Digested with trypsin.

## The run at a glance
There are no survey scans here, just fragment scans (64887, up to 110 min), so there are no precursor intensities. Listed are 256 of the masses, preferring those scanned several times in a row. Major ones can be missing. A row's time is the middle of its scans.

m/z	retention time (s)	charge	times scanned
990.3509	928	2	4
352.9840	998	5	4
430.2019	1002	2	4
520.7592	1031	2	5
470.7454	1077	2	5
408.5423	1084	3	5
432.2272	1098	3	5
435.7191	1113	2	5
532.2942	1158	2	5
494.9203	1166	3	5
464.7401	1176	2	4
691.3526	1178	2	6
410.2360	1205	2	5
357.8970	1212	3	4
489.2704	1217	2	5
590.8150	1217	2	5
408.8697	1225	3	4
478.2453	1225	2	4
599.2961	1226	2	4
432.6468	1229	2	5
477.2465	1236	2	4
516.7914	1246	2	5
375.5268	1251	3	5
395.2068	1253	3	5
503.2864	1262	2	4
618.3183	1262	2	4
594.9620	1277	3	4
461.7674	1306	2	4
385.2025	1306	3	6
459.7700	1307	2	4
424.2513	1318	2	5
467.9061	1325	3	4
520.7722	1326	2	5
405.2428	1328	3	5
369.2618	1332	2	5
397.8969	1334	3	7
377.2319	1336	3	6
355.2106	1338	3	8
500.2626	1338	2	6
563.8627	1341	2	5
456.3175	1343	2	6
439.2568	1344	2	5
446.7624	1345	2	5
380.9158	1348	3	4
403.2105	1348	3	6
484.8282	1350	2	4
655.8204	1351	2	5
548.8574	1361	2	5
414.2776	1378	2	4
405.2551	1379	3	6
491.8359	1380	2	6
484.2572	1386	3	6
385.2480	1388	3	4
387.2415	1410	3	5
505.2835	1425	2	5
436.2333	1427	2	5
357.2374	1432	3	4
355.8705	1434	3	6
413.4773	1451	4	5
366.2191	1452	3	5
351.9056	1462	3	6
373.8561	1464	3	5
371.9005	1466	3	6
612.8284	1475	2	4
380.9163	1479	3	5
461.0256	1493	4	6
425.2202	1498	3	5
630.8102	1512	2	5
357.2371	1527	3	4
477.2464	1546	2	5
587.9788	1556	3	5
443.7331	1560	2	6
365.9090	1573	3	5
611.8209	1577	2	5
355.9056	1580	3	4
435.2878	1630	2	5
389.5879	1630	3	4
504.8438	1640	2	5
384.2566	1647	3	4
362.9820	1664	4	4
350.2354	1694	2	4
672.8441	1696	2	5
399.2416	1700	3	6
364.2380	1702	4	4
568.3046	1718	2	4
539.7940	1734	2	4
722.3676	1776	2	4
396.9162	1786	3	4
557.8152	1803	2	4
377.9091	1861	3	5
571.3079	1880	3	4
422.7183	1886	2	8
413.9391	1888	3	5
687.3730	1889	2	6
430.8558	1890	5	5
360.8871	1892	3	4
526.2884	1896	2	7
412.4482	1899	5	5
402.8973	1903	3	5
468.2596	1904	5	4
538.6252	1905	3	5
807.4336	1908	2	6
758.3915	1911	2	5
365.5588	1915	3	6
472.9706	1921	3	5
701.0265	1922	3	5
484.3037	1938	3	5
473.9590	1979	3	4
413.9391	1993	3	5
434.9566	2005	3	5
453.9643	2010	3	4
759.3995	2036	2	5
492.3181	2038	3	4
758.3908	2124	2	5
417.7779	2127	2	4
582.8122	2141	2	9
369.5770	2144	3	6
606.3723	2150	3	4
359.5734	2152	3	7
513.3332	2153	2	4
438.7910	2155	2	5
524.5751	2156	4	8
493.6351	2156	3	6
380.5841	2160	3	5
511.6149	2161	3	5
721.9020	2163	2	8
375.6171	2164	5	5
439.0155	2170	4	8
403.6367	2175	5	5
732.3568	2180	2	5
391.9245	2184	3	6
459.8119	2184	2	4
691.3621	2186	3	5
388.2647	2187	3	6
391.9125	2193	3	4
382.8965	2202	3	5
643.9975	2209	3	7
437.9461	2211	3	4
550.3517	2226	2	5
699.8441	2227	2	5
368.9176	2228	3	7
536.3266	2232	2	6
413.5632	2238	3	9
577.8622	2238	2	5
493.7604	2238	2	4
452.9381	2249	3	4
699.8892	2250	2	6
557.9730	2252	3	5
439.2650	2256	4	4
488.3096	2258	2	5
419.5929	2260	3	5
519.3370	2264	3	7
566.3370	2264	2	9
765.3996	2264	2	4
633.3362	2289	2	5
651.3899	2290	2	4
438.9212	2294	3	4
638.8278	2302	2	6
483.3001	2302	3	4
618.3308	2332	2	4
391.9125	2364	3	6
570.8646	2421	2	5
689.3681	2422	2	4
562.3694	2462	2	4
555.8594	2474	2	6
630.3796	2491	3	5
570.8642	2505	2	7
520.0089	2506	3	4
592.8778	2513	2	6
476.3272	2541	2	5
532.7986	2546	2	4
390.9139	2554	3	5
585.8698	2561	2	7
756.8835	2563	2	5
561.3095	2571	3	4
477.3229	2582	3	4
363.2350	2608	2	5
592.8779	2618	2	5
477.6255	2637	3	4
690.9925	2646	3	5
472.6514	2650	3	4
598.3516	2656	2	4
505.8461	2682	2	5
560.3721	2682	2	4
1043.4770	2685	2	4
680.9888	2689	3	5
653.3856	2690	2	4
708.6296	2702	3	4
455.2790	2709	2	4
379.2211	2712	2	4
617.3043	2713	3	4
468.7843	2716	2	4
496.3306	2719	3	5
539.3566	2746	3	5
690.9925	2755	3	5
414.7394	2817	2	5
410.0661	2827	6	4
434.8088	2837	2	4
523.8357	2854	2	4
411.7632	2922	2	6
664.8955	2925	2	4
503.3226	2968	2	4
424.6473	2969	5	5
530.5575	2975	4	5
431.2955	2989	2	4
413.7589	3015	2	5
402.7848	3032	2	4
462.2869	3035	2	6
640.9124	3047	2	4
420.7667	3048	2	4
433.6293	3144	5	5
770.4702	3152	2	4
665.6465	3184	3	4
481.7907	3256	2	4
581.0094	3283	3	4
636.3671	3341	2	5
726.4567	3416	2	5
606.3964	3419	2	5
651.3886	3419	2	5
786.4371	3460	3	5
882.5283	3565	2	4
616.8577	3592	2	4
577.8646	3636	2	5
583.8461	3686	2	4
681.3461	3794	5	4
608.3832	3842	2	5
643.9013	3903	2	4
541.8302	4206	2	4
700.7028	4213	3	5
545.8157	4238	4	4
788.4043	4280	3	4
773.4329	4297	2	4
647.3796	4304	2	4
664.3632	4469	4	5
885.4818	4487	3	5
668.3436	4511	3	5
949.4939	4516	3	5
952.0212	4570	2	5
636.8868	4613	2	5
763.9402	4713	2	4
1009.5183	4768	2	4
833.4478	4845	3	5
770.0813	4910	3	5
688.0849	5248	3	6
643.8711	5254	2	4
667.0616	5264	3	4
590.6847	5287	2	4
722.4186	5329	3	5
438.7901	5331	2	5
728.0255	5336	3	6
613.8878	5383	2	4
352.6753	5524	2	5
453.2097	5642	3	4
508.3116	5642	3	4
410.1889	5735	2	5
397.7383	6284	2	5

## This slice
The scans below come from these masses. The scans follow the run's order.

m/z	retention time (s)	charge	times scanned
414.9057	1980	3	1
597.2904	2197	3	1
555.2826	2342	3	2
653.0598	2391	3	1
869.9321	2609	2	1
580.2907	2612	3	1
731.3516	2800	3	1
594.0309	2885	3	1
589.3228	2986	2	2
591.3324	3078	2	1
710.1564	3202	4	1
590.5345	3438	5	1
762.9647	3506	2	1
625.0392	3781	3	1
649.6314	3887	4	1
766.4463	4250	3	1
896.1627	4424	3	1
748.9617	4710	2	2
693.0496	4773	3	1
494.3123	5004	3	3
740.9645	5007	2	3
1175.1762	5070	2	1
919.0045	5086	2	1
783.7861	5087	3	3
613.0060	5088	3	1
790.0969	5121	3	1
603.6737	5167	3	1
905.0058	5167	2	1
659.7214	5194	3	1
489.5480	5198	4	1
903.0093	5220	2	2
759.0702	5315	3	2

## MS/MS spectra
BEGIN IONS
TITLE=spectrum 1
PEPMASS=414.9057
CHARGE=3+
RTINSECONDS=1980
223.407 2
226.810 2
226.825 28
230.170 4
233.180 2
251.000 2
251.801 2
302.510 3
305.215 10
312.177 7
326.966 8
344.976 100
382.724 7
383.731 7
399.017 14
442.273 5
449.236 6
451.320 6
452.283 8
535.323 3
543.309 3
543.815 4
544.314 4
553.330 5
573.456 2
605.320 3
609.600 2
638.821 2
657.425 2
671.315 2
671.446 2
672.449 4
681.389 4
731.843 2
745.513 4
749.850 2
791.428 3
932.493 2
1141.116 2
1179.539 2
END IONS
Candidate sequences:
1. (+304.21)-FTQIHHR, probability 90%
Annotation:
- cleaved tag, 305.215
- y2+, 312.177
- y3+, 449.236
- b1+, 452.283
- b2-H2O+, 535.323
- b2+, 553.330
- b3+, 681.389
- y6+, 791.428

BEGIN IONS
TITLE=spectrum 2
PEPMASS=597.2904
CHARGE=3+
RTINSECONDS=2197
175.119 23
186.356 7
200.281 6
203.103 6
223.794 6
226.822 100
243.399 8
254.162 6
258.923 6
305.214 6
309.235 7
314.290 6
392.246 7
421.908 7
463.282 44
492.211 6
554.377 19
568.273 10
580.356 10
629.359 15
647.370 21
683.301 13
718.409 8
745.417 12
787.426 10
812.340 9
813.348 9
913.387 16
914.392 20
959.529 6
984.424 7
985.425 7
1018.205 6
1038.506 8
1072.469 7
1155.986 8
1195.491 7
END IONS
Candidate sequences:
1. (+304.21)-SAPSASATEDETYR picked at isotope +1, probability 99%
Annotation:
- y1+, 175.119
- cleaved tag, 305.214
- b1+, 392.246
- b2+, 463.282
- y4+, 568.273
- b4-H2O+, 629.359
- b4+, 647.370
- y5+, 683.301
- b5+, 718.409
- b6-H2O+, 787.426
- y6+, 812.340
- y6+ 13C, 813.348
- y7+, 913.387
- y7+ 13C, 914.392
- y8+, 984.424
- y8+ 13C, 985.425

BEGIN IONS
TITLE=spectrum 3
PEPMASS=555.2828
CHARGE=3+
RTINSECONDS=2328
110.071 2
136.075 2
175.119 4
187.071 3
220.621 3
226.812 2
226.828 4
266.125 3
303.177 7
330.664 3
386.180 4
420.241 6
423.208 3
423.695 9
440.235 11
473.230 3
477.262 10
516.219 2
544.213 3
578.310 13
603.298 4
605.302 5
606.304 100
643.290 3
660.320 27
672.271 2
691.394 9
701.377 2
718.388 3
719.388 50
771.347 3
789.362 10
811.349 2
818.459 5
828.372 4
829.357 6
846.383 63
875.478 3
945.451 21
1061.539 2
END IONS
Candidate sequences:
1. (+304.21)-DGEIVGEGYHQR, probability 99%
Annotation:
- imm(H), 110.071
- imm(Y), 136.075
- y1+, 175.119
- internal GE, 187.071
- y3++, 220.621
- internal HQ, 266.125
- y2+, 303.177
- y5++, 330.664
- y6-H2O++, 386.180
- b1+, 420.241
- y3-NH3+, 423.208
- y7++, 423.695
- y3+, 440.235
- y8++, 473.230
- b2+, 477.262
- a3+, 578.310
- y4+, 603.298
- b3+, 606.304
- y5-NH3+, 643.290
- y5+, 660.320
- a4+, 691.394
- b4-H2O+, 701.377
- b4+, 719.388
- y6-H2O+, 771.347
- y6+, 789.362
- b5+, 818.459
- y7-H2O+, 828.372
- y7-NH3+, 829.357
- y7+, 846.383
- b6+, 875.478
- y8+, 945.451
- b8+, 1061.539

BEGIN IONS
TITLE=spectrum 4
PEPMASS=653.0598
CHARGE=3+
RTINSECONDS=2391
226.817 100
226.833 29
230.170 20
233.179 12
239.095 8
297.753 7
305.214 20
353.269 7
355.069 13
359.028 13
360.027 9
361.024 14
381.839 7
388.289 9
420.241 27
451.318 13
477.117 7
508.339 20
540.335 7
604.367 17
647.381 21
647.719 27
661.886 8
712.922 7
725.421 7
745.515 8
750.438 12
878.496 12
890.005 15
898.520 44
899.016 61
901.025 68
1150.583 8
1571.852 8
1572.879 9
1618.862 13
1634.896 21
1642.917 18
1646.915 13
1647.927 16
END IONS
Candidate sequences:
1. (+304.21)-DLNK(+304.21)QNQGK(+304.21), probability 99%
Annotation:
- cleaved tag, 305.214
- b1+, 420.241
- y1+, 451.318
- y2+, 508.339
- b4++, 540.335
- b5++, 604.367
- y7++, 712.922
- b7++, 725.421
- y4+, 750.438
- y5+, 878.496

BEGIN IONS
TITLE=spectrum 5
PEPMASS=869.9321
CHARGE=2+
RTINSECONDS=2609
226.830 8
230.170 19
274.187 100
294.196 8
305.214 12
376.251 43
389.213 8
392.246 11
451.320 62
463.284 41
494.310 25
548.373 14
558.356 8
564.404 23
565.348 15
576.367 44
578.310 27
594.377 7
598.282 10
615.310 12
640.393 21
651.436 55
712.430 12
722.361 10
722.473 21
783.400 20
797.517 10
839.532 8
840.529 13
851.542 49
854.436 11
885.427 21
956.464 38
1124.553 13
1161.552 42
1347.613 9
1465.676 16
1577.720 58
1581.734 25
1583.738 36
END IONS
Candidate sequences:
1. (+304.21)-SADSGYAPAPEDVR, probability 99%
Annotation:
- y2+, 274.187
- cleaved tag, 305.214
- y3+, 389.213
- b1+, 392.246
- b2+, 463.284
- b3+, 578.310
- y5-NH3+, 598.282
- y5+, 615.310
- b5+, 722.361
- y7+, 783.400
- y8+, 854.436
- b6+, 885.427
- b7+, 956.464
- b9+, 1124.553
- y11+, 1161.552
- y13+, 1347.613
- b12+, 1465.676

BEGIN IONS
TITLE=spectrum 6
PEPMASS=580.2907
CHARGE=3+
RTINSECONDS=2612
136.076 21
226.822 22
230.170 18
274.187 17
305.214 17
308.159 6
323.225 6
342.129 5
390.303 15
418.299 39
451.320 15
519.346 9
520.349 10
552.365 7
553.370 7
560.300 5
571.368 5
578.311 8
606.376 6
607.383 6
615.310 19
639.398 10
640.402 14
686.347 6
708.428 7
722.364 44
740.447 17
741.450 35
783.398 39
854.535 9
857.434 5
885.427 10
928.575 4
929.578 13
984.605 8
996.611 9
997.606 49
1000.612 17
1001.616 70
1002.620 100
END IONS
The same neutral mass as scan 5, at another charge and at about the same time. Recurring here: that scan's b3+, b5+, b6+, y2+, y5+ and y7+.
Candidate sequences:
1. (+304.21)-SADSGYAPAPEDVR, probability 99%
Annotation:
- imm(Y), 136.076
- y2+, 274.187
- cleaved tag, 305.214
- y5++, 308.159
- internal PED, 342.129
- b3-H2O+, 560.300
- b3+, 578.311
- y5+, 615.310
- y6+, 686.347
- b5+, 722.364
- y7+, 783.398
- a6+, 857.434
- b6+, 885.427

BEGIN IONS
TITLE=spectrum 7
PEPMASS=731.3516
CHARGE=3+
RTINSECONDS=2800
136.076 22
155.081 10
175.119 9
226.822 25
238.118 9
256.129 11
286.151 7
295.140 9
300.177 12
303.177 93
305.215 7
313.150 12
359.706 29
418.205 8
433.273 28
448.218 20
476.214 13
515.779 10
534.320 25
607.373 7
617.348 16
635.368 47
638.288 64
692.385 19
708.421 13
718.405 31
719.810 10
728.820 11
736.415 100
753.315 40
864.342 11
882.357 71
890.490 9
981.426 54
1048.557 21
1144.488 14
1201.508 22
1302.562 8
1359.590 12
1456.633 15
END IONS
Candidate sequences:
1. (+304.21)-QTTTPGTGYVEDGYDQR, probability 99%
Annotation:
- imm(Y), 136.076
- internal PG, 155.081
- y1+, 175.119
- internal TPG-H2O, 238.118
- internal TPG, 256.129
- y2-NH3+, 286.151
- y2+, 303.177
- cleaved tag, 305.215
- internal PGTG, 313.150
- y3+, 418.205
- b1+, 433.273
- internal PGTGY, 476.214
- b2+, 534.320
- a3+, 607.373
- b3+, 635.368
- y5+, 638.288
- a4+, 708.421
- b4-H2O+, 718.405
- y13-H2O++, 719.810
- y13++, 728.820
- b4+, 736.415
- y6+, 753.315
- y7-H2O+, 864.342
- y7+, 882.357
- b6+, 890.490
- y8+, 981.426
- b8+, 1048.557
- y9+, 1144.488
- y10+, 1201.508
- y11+, 1302.562
- y12+, 1359.590
- y13+, 1456.633

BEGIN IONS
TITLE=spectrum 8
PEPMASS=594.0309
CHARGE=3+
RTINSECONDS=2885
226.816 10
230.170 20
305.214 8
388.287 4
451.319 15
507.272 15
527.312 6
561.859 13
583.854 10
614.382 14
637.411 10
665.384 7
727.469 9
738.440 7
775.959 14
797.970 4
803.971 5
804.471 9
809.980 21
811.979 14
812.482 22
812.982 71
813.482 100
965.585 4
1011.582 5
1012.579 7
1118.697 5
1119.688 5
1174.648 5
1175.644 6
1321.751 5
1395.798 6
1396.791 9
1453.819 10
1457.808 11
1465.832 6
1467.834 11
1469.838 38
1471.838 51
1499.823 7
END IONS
Candidate sequences:
1. (+304.21)-SDNK(+304.21)LYK(+304.21), probability 90%
Annotation:
- cleaved tag, 305.214
- y1+, 451.319
- b2+, 507.272
- b4++, 527.312
- b5++, 583.854
- y2+, 614.382
- y5++, 637.411
- b6++, 665.384
- y3+, 727.469

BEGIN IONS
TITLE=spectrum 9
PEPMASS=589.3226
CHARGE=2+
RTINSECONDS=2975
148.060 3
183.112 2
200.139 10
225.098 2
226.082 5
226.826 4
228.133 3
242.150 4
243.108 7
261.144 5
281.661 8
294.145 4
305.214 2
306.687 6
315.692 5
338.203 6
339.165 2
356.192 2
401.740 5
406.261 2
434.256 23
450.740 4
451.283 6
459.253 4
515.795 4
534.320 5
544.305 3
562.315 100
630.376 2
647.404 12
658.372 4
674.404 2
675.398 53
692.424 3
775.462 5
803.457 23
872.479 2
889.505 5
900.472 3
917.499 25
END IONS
Candidate sequences:
1. (+304.21)-EQIQNIE, probability 99%
Annotation:
- y1+, 148.060
- internal NI-CO, 200.139
- internal NI, 228.133
- internal QI, 242.150
- internal QN, 243.108
- y2+, 261.144
- cleaved tag, 305.214
- internal IQN, 356.192
- a1+, 406.261
- b1+, 434.256
- a2+, 534.320
- b2-H2O+, 544.305
- b2+, 562.315
- a3+, 647.404
- b3-NH3+, 658.372
- b3+, 675.398
- a4+, 775.462
- b4+, 803.457
- a5+, 889.505
- b5-NH3+, 900.472
- b5+, 917.499

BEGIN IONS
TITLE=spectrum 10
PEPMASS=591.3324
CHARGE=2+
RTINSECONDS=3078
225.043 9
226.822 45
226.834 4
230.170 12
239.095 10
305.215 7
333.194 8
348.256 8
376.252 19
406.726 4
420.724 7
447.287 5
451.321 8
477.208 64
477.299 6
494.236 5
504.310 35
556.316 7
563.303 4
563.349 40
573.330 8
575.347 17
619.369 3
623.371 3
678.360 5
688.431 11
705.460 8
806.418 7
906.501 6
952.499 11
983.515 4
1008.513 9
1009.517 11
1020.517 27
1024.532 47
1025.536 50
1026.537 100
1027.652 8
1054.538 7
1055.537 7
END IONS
Candidate sequences:
1. (+304.21)-AQALW(+31.99)TR, probability 90%
Annotation:
- cleaved tag, 305.215
- a1+, 348.256
- b1+, 376.252
- y3-NH3+, 477.208
- y3+, 494.236
- b2+, 504.310
- b3+, 575.347
- y5+, 678.360
- b4+, 688.431
- y6+, 806.418
- b5+, 906.501

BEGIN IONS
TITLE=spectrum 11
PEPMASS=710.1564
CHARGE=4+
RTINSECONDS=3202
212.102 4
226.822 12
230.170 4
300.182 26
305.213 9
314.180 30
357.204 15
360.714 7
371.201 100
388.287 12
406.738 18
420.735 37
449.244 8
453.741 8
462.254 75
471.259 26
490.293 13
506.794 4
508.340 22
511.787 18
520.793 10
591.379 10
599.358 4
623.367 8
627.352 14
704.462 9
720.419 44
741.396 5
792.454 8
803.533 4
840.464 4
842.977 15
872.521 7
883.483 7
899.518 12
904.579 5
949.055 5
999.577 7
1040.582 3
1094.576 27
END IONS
Candidate sequences:
1. (+304.21)-QGHNVTVLTGK(+304.21)PNYPDGK(+304.21), probability 99%
Annotation:
- internal PN, 212.102
- cleaved tag, 305.213
- b3++, 314.180
- y4++, 360.714
- b4++, 371.201
- b5++, 420.735
- b6-H2O++, 462.254
- b6++, 471.259
- b2+, 490.293
- y2+, 508.340
- b7-H2O++, 511.787
- b7++, 520.793
- internal TGK(+304.21), 591.379
- a3+, 599.358
- y3+, 623.367
- b3+, 627.352
- internal LTGK(+304.21), 704.462
- y4+, 720.419
- b4+, 741.396
- y9++, 792.454
- b5+, 840.464
- y10++, 842.977
- b11++, 872.521
- y5+, 883.483
- y11++, 899.518
- y12++, 949.055
- y13++, 999.577
- b7+, 1040.582
- y7+, 1094.576

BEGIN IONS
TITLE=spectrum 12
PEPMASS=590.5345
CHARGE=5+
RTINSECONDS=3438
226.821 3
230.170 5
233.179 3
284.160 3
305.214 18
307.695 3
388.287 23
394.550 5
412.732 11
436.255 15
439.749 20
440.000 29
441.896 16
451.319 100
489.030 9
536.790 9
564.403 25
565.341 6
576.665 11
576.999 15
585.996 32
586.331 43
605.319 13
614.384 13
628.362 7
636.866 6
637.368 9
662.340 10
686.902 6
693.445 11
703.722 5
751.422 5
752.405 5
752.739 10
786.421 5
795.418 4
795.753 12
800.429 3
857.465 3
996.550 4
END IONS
Candidate sequences:
1. (+304.21)-TRFDFTHNK(+304.21)PVSSEEIK(+304.21) picked at isotope +1, probability 99%
Annotation:
- internal PVS, 284.160
- cleaved tag, 305.214
- b4++, 412.732
- b8+++, 441.896
- y1+, 451.319
- b6++, 536.790
- y2+, 564.403
- b9+++, 585.996
- b9+++ 13C, 586.331
- b7++, 605.319
- b8++, 662.340
- y3+, 693.445
- b14+++, 752.405
- b14+++ 13C, 752.739
- b15+++, 795.418
- b15+++ 13C, 795.753
- y6+, 996.550

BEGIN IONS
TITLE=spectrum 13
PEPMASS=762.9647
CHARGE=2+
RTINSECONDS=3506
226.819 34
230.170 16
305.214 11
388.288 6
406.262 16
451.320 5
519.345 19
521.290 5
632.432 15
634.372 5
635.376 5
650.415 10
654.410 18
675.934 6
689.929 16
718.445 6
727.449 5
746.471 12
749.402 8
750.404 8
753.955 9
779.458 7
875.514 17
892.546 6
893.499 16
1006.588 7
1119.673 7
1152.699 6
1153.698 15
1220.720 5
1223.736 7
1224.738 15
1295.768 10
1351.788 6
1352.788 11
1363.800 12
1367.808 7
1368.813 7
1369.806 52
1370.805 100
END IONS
Candidate sequences:
1. (+304.21)-TLLNEK(+304.21)AGA, probability 99%
Annotation:
- cleaved tag, 305.214
- b1+, 406.262
- b2+, 519.345
- b3+, 632.432
- y4+, 650.415
- b6++, 654.410
- b7++, 689.929
- b8++, 718.445
- b4+, 746.471
- parent-H2O++, 753.955
- y5+, 779.458
- b5+, 875.514
- y6+, 893.499
- y7+, 1006.588
- y8+, 1119.673

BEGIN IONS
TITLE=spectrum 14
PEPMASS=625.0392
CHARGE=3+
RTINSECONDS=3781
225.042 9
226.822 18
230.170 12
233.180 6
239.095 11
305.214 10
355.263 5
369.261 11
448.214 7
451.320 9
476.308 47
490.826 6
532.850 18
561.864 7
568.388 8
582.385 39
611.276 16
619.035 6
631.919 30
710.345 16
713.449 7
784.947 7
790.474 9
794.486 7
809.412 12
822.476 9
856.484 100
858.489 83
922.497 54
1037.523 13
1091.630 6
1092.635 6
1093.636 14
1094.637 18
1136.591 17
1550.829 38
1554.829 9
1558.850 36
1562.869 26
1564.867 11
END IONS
Candidate sequences:
1. (+304.21)-K(+304.21)VDLVVYTGDR, probability 99%
Annotation:
- cleaved tag, 305.214
- b1++, 369.261
- y4+, 448.214
- b3++, 476.308
- b4++, 532.850
- b5++, 582.385
- y5+, 611.276
- parent-H2O+++, 619.035
- b6++, 631.919
- y6+, 710.345
- b7++, 713.449
- y7+, 809.412
- y8+, 922.497
- y9+, 1037.523
- y10+, 1136.591

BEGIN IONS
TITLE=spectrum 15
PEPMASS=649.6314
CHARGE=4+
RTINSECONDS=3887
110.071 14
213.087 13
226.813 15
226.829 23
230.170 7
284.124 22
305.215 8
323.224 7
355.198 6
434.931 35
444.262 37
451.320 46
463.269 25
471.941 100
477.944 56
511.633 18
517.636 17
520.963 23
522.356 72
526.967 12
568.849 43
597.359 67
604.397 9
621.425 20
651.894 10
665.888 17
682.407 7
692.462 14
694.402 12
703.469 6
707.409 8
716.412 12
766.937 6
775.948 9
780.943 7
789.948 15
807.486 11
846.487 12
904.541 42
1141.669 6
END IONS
Candidate sequences:
1. (+304.21)-GNK(+304.21)LDGHTFIPDAVAK(+304.21), probability 99%
Annotation:
- imm(H), 110.071
- internal PD, 213.087
- internal PDA, 284.124
- cleaved tag, 305.215
- b7+++, 444.262
- y1+, 451.320
- b8+++, 477.944
- y2+, 522.356
- b9+++, 526.967
- b5++, 568.849
- b6++, 597.359
- y3-NH3+, 604.397
- y3+, 621.425
- b7++, 665.888
- y4+, 692.462
- y14+++, 707.409
- b8++, 716.412
- b9-H2O++, 780.943
- b9++, 789.948
- y5+, 807.486
- b10++, 846.487
- y6+, 904.541

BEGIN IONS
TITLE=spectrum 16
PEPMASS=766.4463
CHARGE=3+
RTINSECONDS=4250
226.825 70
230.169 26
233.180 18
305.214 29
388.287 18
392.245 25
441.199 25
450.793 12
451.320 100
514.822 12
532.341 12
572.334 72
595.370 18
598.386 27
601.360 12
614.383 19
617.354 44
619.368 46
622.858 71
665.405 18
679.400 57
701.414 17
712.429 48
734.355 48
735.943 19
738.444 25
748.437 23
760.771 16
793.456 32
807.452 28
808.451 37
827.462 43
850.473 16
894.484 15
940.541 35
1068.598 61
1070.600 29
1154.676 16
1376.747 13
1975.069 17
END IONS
Candidate sequences:
1. (+304.21)-K(+304.21)YQDTIIDNFK(+304.21), probability 99%
Annotation:
- cleaved tag, 305.214
- b2++, 450.793
- y1+, 451.320
- b3++, 514.822
- b4++, 572.334
- y2+, 598.386
- b5++, 622.858
- b6++, 679.400
- y3+, 712.429
- b7++, 735.943
- parent-NH3+++, 760.771
- b8++, 793.456
- y4+, 827.462
- b9++, 850.473
- y5+, 940.541
- y7+, 1154.676

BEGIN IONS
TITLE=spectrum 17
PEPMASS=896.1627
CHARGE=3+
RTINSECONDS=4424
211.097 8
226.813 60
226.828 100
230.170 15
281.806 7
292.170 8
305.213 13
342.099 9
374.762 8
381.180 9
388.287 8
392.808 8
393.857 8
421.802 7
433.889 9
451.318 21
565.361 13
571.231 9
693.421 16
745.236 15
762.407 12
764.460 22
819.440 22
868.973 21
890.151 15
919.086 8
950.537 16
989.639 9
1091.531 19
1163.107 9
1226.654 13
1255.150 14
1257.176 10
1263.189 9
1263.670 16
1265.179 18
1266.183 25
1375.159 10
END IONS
Candidate sequences:
1. (+304.21)-GWEELGDK(+304.21)NVWAQNK(+304.21), probability 99%
Annotation:
- cleaved tag, 305.213
- y1+, 451.318
- y2+, 565.361
- y3+, 693.421
- b8++, 762.407
- y4+, 764.460
- b9++, 819.440
- b10++, 868.973
- parent-H2O+++, 890.151
- y5+, 950.537
- b7+, 1091.531
- y14++, 1163.107

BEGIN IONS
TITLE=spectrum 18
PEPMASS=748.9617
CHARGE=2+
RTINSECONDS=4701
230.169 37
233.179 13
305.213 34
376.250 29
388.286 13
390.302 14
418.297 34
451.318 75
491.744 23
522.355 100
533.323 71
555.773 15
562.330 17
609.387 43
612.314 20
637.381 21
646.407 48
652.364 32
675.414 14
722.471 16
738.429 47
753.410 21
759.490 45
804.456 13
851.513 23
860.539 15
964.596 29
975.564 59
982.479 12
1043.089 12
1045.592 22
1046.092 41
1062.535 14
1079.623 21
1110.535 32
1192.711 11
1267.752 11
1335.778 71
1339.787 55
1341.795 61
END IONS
Candidate sequences:
1. (+304.21)-LDLLTDAK(+304.21), probability 99%
Annotation:
- cleaved tag, 305.213
- a1+, 390.302
- b1+, 418.297
- y1+, 451.318
- y2+, 522.355
- b2+, 533.323
- y3+, 637.381
- b3+, 646.407
- y4+, 738.429
- b4+, 759.490
- y5+, 851.513
- b5+, 860.539
- y6+, 964.596
- b6+, 975.564
- y7+, 1079.623
Probably co-isolated: (+304.21)-M(+15.99)SLTNDQIVEALSAK(+304.21), 3+, precursor 748.75. Ions: y3+ 609.387, b3+ 652.364, y4+ 722.471, b4+ 753.410, b6+ 982.479, b7+ 1110.535

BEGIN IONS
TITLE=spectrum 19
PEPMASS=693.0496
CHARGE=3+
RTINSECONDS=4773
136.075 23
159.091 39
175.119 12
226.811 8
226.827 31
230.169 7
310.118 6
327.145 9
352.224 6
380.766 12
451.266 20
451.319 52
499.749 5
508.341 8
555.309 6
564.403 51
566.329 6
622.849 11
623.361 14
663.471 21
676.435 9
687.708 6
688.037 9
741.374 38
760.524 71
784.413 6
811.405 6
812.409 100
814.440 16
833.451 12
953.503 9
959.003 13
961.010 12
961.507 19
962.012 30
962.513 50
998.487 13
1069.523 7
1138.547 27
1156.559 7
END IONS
Candidate sequences:
1. (+304.21)-LRELAENNPLGDYLR, probability 90%
Annotation:
- imm(Y), 136.075
- y1+, 175.119
- b3++, 352.224
- y3+, 451.266
- b8++, 622.849
- y7+, 833.451

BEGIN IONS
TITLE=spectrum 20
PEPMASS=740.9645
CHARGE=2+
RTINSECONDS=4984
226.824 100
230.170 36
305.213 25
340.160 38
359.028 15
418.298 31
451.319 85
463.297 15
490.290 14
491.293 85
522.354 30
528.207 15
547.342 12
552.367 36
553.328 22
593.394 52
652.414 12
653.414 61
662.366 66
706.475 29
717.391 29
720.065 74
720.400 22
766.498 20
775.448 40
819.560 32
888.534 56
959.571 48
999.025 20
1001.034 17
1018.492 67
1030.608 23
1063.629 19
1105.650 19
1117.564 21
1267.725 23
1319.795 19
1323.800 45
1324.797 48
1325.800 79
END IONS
Candidate sequences:
1. (+304.21)-LEDLLAAK(+304.21), probability 99%
Annotation:
- cleaved tag, 305.213
- b1+, 418.298
- y1+, 451.319
- y2+, 522.354
- b2+, 547.342
- y3+, 593.394
- b3+, 662.366
- y4+, 706.475
- b4+, 775.448
- y5+, 819.560
- b5+, 888.534
- b6+, 959.571
- b7+, 1030.608
- y7+, 1063.629

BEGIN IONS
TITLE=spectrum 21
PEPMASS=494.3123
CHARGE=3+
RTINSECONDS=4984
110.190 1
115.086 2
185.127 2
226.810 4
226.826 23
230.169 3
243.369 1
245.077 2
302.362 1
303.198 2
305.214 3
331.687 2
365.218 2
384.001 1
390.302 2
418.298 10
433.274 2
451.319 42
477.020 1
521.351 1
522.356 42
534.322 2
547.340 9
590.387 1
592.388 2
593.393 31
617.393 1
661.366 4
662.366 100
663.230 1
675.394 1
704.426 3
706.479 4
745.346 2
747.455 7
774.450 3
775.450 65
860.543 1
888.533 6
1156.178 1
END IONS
Same neutral mass as scan 20, at another charge and at about the same time. Shared peaks include scan 20's b2+, b3+, b4+, b5+, y1+, y2+, y3+ and y4+.
Candidate sequences:
1. (+304.21)-LEDLLAAK(+304.21), probability 99%
Annotation:
- internal LA, 185.127
- internal ED, 245.077
- cleaved tag, 305.214
- a1+, 390.302
- b1+, 418.298
- y1+, 451.319
- y2+, 522.356
- b2+, 547.340
- y3+, 593.393
- b3+, 662.366
- y4+, 706.479
- a4+, 747.455
- b4+, 775.450
- a5+, 860.543
- b5+, 888.533

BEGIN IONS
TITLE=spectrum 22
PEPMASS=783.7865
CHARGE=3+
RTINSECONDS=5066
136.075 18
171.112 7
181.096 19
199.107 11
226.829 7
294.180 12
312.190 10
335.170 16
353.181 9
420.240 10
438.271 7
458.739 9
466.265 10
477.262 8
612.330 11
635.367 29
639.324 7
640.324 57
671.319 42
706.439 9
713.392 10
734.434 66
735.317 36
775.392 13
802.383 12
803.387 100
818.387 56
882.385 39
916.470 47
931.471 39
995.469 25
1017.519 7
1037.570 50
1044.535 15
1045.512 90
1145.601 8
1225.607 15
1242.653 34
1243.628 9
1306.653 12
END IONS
Candidate sequences:
1. (+304.21)-TTQVPPSALLPLNPEQLAR, probability 60%
Annotation:
- b3+, 635.367
- a4+, 706.439
- y6+, 713.392
- b4+, 734.434
- y9+, 1037.570
Probably co-isolated: (+304.21)-DGYYLEPTILFGQNNM(+15.99)R, 3+, precursor 784.40. Ions: b2+ 477.262, b3+ 640.324, y6+ 735.317, b4+ 803.387, y7+ 882.385, b5+ 916.470, y8+ 995.469, b6+ 1045.512, y11+ 1306.653

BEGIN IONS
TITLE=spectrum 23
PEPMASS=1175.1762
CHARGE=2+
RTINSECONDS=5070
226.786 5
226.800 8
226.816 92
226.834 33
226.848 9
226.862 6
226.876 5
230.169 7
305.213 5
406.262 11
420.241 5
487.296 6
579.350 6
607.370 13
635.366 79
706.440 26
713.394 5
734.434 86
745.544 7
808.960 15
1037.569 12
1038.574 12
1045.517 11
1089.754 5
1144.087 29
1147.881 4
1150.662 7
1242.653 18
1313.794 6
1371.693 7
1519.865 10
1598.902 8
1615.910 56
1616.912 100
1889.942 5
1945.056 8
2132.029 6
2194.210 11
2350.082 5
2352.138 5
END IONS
Candidate sequences:
1. (+304.21)-TTQVPPSALLPLNPEQLAR, probability 90%
Annotation:
- cleaved tag, 305.213
- b1+, 406.262
- y4+, 487.296
- internal PPSALL, 579.350
- a3+, 607.370
- b3+, 635.366
- a4+, 706.440
- y6+, 713.394
- b4+, 734.434
- y9+, 1037.569
- y9+ 13C, 1038.574
- y10+, 1150.662
- y15+, 1615.910
- y15+ 13C, 1616.912

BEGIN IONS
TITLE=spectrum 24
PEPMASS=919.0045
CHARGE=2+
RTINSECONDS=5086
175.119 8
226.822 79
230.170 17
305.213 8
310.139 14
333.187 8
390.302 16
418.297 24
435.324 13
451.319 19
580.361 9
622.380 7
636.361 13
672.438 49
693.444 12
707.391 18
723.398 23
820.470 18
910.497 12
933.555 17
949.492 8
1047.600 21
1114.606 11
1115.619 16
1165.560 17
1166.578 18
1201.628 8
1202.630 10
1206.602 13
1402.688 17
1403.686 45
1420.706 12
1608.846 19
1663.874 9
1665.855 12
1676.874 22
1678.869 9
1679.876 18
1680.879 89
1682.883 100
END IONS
Candidate sequences:
1. (+304.21)-IW(+31.99)SPETDLLLASR, probability 90%
Annotation:
- y1+, 175.119
- cleaved tag, 305.213
- y3+, 333.187
- a1+, 390.302
- b1+, 418.297
- b2+, 636.361
- y6+, 672.438
- b3+, 723.398
- parent-NH3++, 910.497
- b5+, 949.492
- y10+, 1114.606
- b7+, 1165.560
- y11+, 1201.628
- y11+ 13C, 1202.630
- y12-NH3+, 1402.688

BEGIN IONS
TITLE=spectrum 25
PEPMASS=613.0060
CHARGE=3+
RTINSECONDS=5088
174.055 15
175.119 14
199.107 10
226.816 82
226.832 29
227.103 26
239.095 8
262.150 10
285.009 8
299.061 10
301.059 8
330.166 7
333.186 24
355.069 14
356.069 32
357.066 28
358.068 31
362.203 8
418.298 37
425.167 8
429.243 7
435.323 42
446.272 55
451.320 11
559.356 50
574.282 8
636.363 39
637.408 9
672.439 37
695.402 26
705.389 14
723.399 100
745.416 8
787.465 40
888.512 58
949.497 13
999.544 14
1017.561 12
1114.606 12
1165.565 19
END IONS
Same neutral mass as scan 24, in a different charge state and at about the same time. Shared peaks include scan 24's b2+, b3+, b5+, b7+, y1+, y3+, y6+ and y10+.
Candidate sequences:
1. (+304.21)-IW(+31.99)SPETDLLLASR, probability 90%
Annotation:
- y1+, 175.119
- internal PE-CO, 199.107
- internal PE, 227.103
- y2+, 262.150
- internal TDL, 330.166
- y3+, 333.186
- b1+, 418.298
- y4-NH3+, 429.243
- y4+, 446.272
- y5+, 559.356
- b2+, 636.363
- y6+, 672.439
- a3+, 695.402
- b3-H2O+, 705.389
- b3+, 723.399
- y7+, 787.465
- y8+, 888.512
- b5+, 949.497
- y9-H2O+, 999.544
- y9+, 1017.561
- y10+, 1114.606
- b7+, 1165.565

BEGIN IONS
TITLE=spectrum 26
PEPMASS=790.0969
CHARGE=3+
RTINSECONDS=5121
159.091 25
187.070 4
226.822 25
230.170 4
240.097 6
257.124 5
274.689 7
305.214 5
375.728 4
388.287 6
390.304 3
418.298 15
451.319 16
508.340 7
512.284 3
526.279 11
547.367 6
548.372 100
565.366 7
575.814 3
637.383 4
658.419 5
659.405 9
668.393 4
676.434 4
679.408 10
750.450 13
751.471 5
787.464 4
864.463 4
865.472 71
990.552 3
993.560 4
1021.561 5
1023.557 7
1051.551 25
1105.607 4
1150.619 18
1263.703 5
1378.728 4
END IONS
Candidate sequences:
1. (+304.21)-IFNADWVIDGEQQPK(+304.21), probability 99%
Annotation:
- imm(W), 159.091
- internal AD, 187.070
- internal QQ, 257.124
- y2++, 274.689
- cleaved tag, 305.214
- a1+, 390.304
- b1+, 418.298
- y1+, 451.319
- y2+, 548.372
- b2+, 565.366
- y3-H2O+, 658.419
- y3-NH3+, 659.405
- y3+, 676.434
- b3+, 679.408
- b4+, 750.450
- y4-NH3+, 787.464
- b5+, 865.472
- y6+, 990.552
- a6+, 1023.557
- b6+, 1051.551
- b7+, 1150.619
- b8+, 1263.703
- b9+, 1378.728

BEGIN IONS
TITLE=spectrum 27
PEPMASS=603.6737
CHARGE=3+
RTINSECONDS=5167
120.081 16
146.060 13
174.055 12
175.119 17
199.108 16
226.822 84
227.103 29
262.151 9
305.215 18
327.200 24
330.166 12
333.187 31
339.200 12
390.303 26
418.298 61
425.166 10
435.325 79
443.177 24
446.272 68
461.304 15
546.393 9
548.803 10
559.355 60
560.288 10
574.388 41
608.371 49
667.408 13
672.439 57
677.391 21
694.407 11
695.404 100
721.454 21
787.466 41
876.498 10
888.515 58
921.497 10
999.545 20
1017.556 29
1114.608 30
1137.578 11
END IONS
Compared with scan 24, this peptide measures about 28.00 Da lighter. Shared peaks include that scan's b1+, y1+, y3+, y6+ and y10+. Moved by the same mass: scan 24's b2+ to 608.371, b3+ to 695.404, b5+ to 921.497, b7+ to 1137.578.
Candidate sequences:
1. (+304.21)-IW(+3.99)SPETDLLLASR, probability 90%
Annotation:
- y1+, 175.119
- internal PE-CO, 199.108
- internal PE, 227.103
- y2+, 262.151
- cleaved tag, 305.215
- internal TDL, 330.166
- y3+, 333.187
- a1+, 390.303
- b1+, 418.298
- internal PETD, 443.177
- y4+, 446.272
- y10-H2O++, 548.803
- y5+, 559.355
- b2+, 608.371
- a3+, 667.408
- y6+, 672.439
- b3-H2O+, 677.391
- b3+, 695.404
- y7+, 787.466
- y8+, 888.515
- b5+, 921.497
- y9-H2O+, 999.545
- y9+, 1017.556
- y10+, 1114.608
- b7+, 1137.578

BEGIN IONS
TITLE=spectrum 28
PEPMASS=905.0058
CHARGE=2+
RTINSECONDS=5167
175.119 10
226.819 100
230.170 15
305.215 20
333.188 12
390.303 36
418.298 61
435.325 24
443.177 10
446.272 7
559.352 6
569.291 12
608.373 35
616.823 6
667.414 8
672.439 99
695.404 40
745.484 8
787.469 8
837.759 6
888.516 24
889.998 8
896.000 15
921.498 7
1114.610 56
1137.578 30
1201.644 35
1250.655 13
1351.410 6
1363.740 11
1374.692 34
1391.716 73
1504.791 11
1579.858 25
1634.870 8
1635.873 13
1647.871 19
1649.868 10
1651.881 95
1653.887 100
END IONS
The same neutral mass as scan 27, in a different charge state and at about the same time. Shared peaks include that scan's y1+, y3+, y4+, y5+, y6+, y7+, y8+ and y10+.
Candidate sequences:
1. (+304.21)-IW(+3.99)SPETDLLLASR, probability 90%
Annotation:
- y1+, 175.119
- cleaved tag, 305.215
- y3+, 333.188
- a1+, 390.303
- b1+, 418.298
- internal PETD, 443.177
- y4+, 446.272
- y5+, 559.352
- b2+, 608.373
- a3+, 667.414
- y6+, 672.439
- b3+, 695.404
- y7+, 787.469
- y8+, 888.516
- parent-H2O++, 896.000
- b5+, 921.498
- y10+, 1114.610
- b7+, 1137.578
- y11+, 1201.644
- b8+, 1250.655
- b9+, 1363.740
- y12-NH3+, 1374.692
- y12+, 1391.716

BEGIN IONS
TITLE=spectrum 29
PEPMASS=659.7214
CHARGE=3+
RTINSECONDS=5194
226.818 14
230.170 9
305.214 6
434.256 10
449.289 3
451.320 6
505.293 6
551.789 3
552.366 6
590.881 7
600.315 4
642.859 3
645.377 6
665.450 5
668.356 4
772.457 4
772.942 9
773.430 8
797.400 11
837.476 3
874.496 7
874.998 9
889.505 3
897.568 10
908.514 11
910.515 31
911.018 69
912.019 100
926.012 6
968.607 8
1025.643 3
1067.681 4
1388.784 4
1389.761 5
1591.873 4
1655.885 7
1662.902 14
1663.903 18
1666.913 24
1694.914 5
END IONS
Candidate sequences: unknown

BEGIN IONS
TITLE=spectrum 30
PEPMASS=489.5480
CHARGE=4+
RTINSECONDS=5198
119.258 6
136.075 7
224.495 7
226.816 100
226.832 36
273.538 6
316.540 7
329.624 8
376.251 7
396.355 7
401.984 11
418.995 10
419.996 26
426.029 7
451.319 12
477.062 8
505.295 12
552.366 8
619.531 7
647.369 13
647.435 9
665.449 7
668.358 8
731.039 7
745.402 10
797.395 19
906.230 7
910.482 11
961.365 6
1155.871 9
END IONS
Candidate sequences:
1. (+304.21)-EAYELVAPILTK(+304.21), probability 99%
Annotation:
- imm(Y), 136.075
- y1+, 451.319
- b2+, 505.295
- y2+, 552.366
- y3-H2O+, 647.435
- y3+, 665.449
- b3+, 668.358
- b4+, 797.395
- b5+, 910.482

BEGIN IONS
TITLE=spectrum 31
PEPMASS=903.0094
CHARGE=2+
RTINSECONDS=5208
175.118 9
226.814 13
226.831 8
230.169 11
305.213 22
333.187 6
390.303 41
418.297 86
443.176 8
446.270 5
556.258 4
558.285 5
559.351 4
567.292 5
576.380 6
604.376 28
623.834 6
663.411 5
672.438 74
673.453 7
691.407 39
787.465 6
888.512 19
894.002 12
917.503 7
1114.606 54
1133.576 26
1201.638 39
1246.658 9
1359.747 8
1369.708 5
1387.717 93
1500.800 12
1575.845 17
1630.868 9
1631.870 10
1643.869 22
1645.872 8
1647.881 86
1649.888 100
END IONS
Relative to scan 28, the neutral mass is about 3.99 Da lighter. Recurring here: that scan's y3+, y4+, y5+, y6+, y7+, y8+, y10+ and y11+. Moved by the same mass: that scan's b2+ to 604.376, b3+ to 691.407, b5+ to 917.503, b7+ to 1133.576, b8+ to 1246.658.
Candidate sequences:
1. (+304.21)-IWSPETDLLLASR, probability 99%
Annotation:
- y1+, 175.118
- cleaved tag, 305.213
- y3+, 333.187
- a1+, 390.303
- b1+, 418.297
- internal PETD, 443.176
- y4+, 446.270
- internal PETDL, 556.258
- y5+, 559.351
- a2+, 576.380
- b2+, 604.376
- a3+, 663.411
- y6+, 672.438
- b3+, 691.407
- y7+, 787.465
- y8+, 888.512
- parent-H2O++, 894.002
- b5+, 917.503
- y10+, 1114.606
- b7+, 1133.576
- y11+, 1201.638
- b8+, 1246.658
- b9+, 1359.747
- y12-H2O+, 1369.708
- y12+, 1387.717

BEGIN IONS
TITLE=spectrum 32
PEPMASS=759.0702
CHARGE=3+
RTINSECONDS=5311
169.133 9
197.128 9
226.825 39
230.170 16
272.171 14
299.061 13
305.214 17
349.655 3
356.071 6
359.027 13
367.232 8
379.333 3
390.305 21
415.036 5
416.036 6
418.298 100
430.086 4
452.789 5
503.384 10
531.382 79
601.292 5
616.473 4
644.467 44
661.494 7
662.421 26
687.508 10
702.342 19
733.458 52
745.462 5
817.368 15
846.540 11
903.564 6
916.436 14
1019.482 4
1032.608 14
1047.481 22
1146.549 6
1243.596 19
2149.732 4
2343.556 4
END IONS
Candidate sequences:
1. (+304.21)-LLMAIGEPVMVDTAQ(+0.98)EPR, probability 95%
Annotation:
- internal PV-CO, 169.133
- internal PV, 197.128
- y2+, 272.171
- cleaved tag, 305.214
- a1+, 390.305
- b1+, 418.298
- a2+, 503.384
- b2+, 531.382
- y5+, 601.292
- b3+, 662.421
- y6+, 702.342
- b4+, 733.458
- y7+, 817.368
- b5+, 846.540
- b6+, 903.564
- y8+, 916.436
- b7+, 1032.608
- y9+, 1047.481
- y10+, 1146.549
- y11+, 1243.596

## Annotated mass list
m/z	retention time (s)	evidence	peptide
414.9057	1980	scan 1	(+304.21)-FTQIHHR
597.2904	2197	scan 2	(+304.21)-SAPSASATEDETYR picked at isotope +1
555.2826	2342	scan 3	(+304.21)-DGEIVGEGYHQR
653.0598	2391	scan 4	(+304.21)-DLNK(+304.21)QNQGK(+304.21)
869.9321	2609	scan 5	(+304.21)-SADSGYAPAPEDVR
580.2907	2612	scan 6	(+304.21)-SADSGYAPAPEDVR
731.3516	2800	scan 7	(+304.21)-QTTTPGTGYVEDGYDQR
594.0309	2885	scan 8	(+304.21)-SDNK(+304.21)LYK(+304.21)
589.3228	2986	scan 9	(+304.21)-EQIQNIE
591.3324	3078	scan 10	(+304.21)-AQALW(+31.99)TR
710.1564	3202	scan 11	(+304.21)-QGHNVTVLTGK(+304.21)PNYPDGK(+304.21)
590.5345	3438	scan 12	(+304.21)-TRFDFTHNK(+304.21)PVSSEEIK(+304.21) picked at isotope +1
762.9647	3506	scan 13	(+304.21)-TLLNEK(+304.21)AGA
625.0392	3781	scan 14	(+304.21)-K(+304.21)VDLVVYTGDR
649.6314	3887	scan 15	(+304.21)-GNK(+304.21)LDGHTFIPDAVAK(+304.21)
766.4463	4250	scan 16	(+304.21)-K(+304.21)YQDTIIDNFK(+304.21)
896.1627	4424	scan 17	(+304.21)-GWEELGDK(+304.21)NVWAQNK(+304.21)
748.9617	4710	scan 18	(+304.21)-LDLLTDAK(+304.21)
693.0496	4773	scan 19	(+304.21)-LRELAENNPLGDYLR
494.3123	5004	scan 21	(+304.21)-LEDLLAAK(+304.21)
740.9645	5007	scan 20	(+304.21)-LEDLLAAK(+304.21)
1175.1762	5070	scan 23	(+304.21)-TTQVPPSALLPLNPEQLAR
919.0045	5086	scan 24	(+304.21)-IW(+31.99)SPETDLLLASR
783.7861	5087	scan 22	(+304.21)-TTQVPPSALLPLNPEQLAR (uncertain)
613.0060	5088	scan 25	(+304.21)-IW(+31.99)SPETDLLLASR
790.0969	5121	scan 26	(+304.21)-IFNADWVIDGEQQPK(+304.21)
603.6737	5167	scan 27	(+304.21)-IW(+3.99)SPETDLLLASR
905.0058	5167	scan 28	(+304.21)-IW(+3.99)SPETDLLLASR
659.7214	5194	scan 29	not assigned
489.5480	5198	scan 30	(+304.21)-EAYELVAPILTK(+304.21)
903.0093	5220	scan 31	(+304.21)-IWSPETDLLLASR
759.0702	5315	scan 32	(+304.21)-LLMAIGEPVMVDTAQ(+0.98)EPR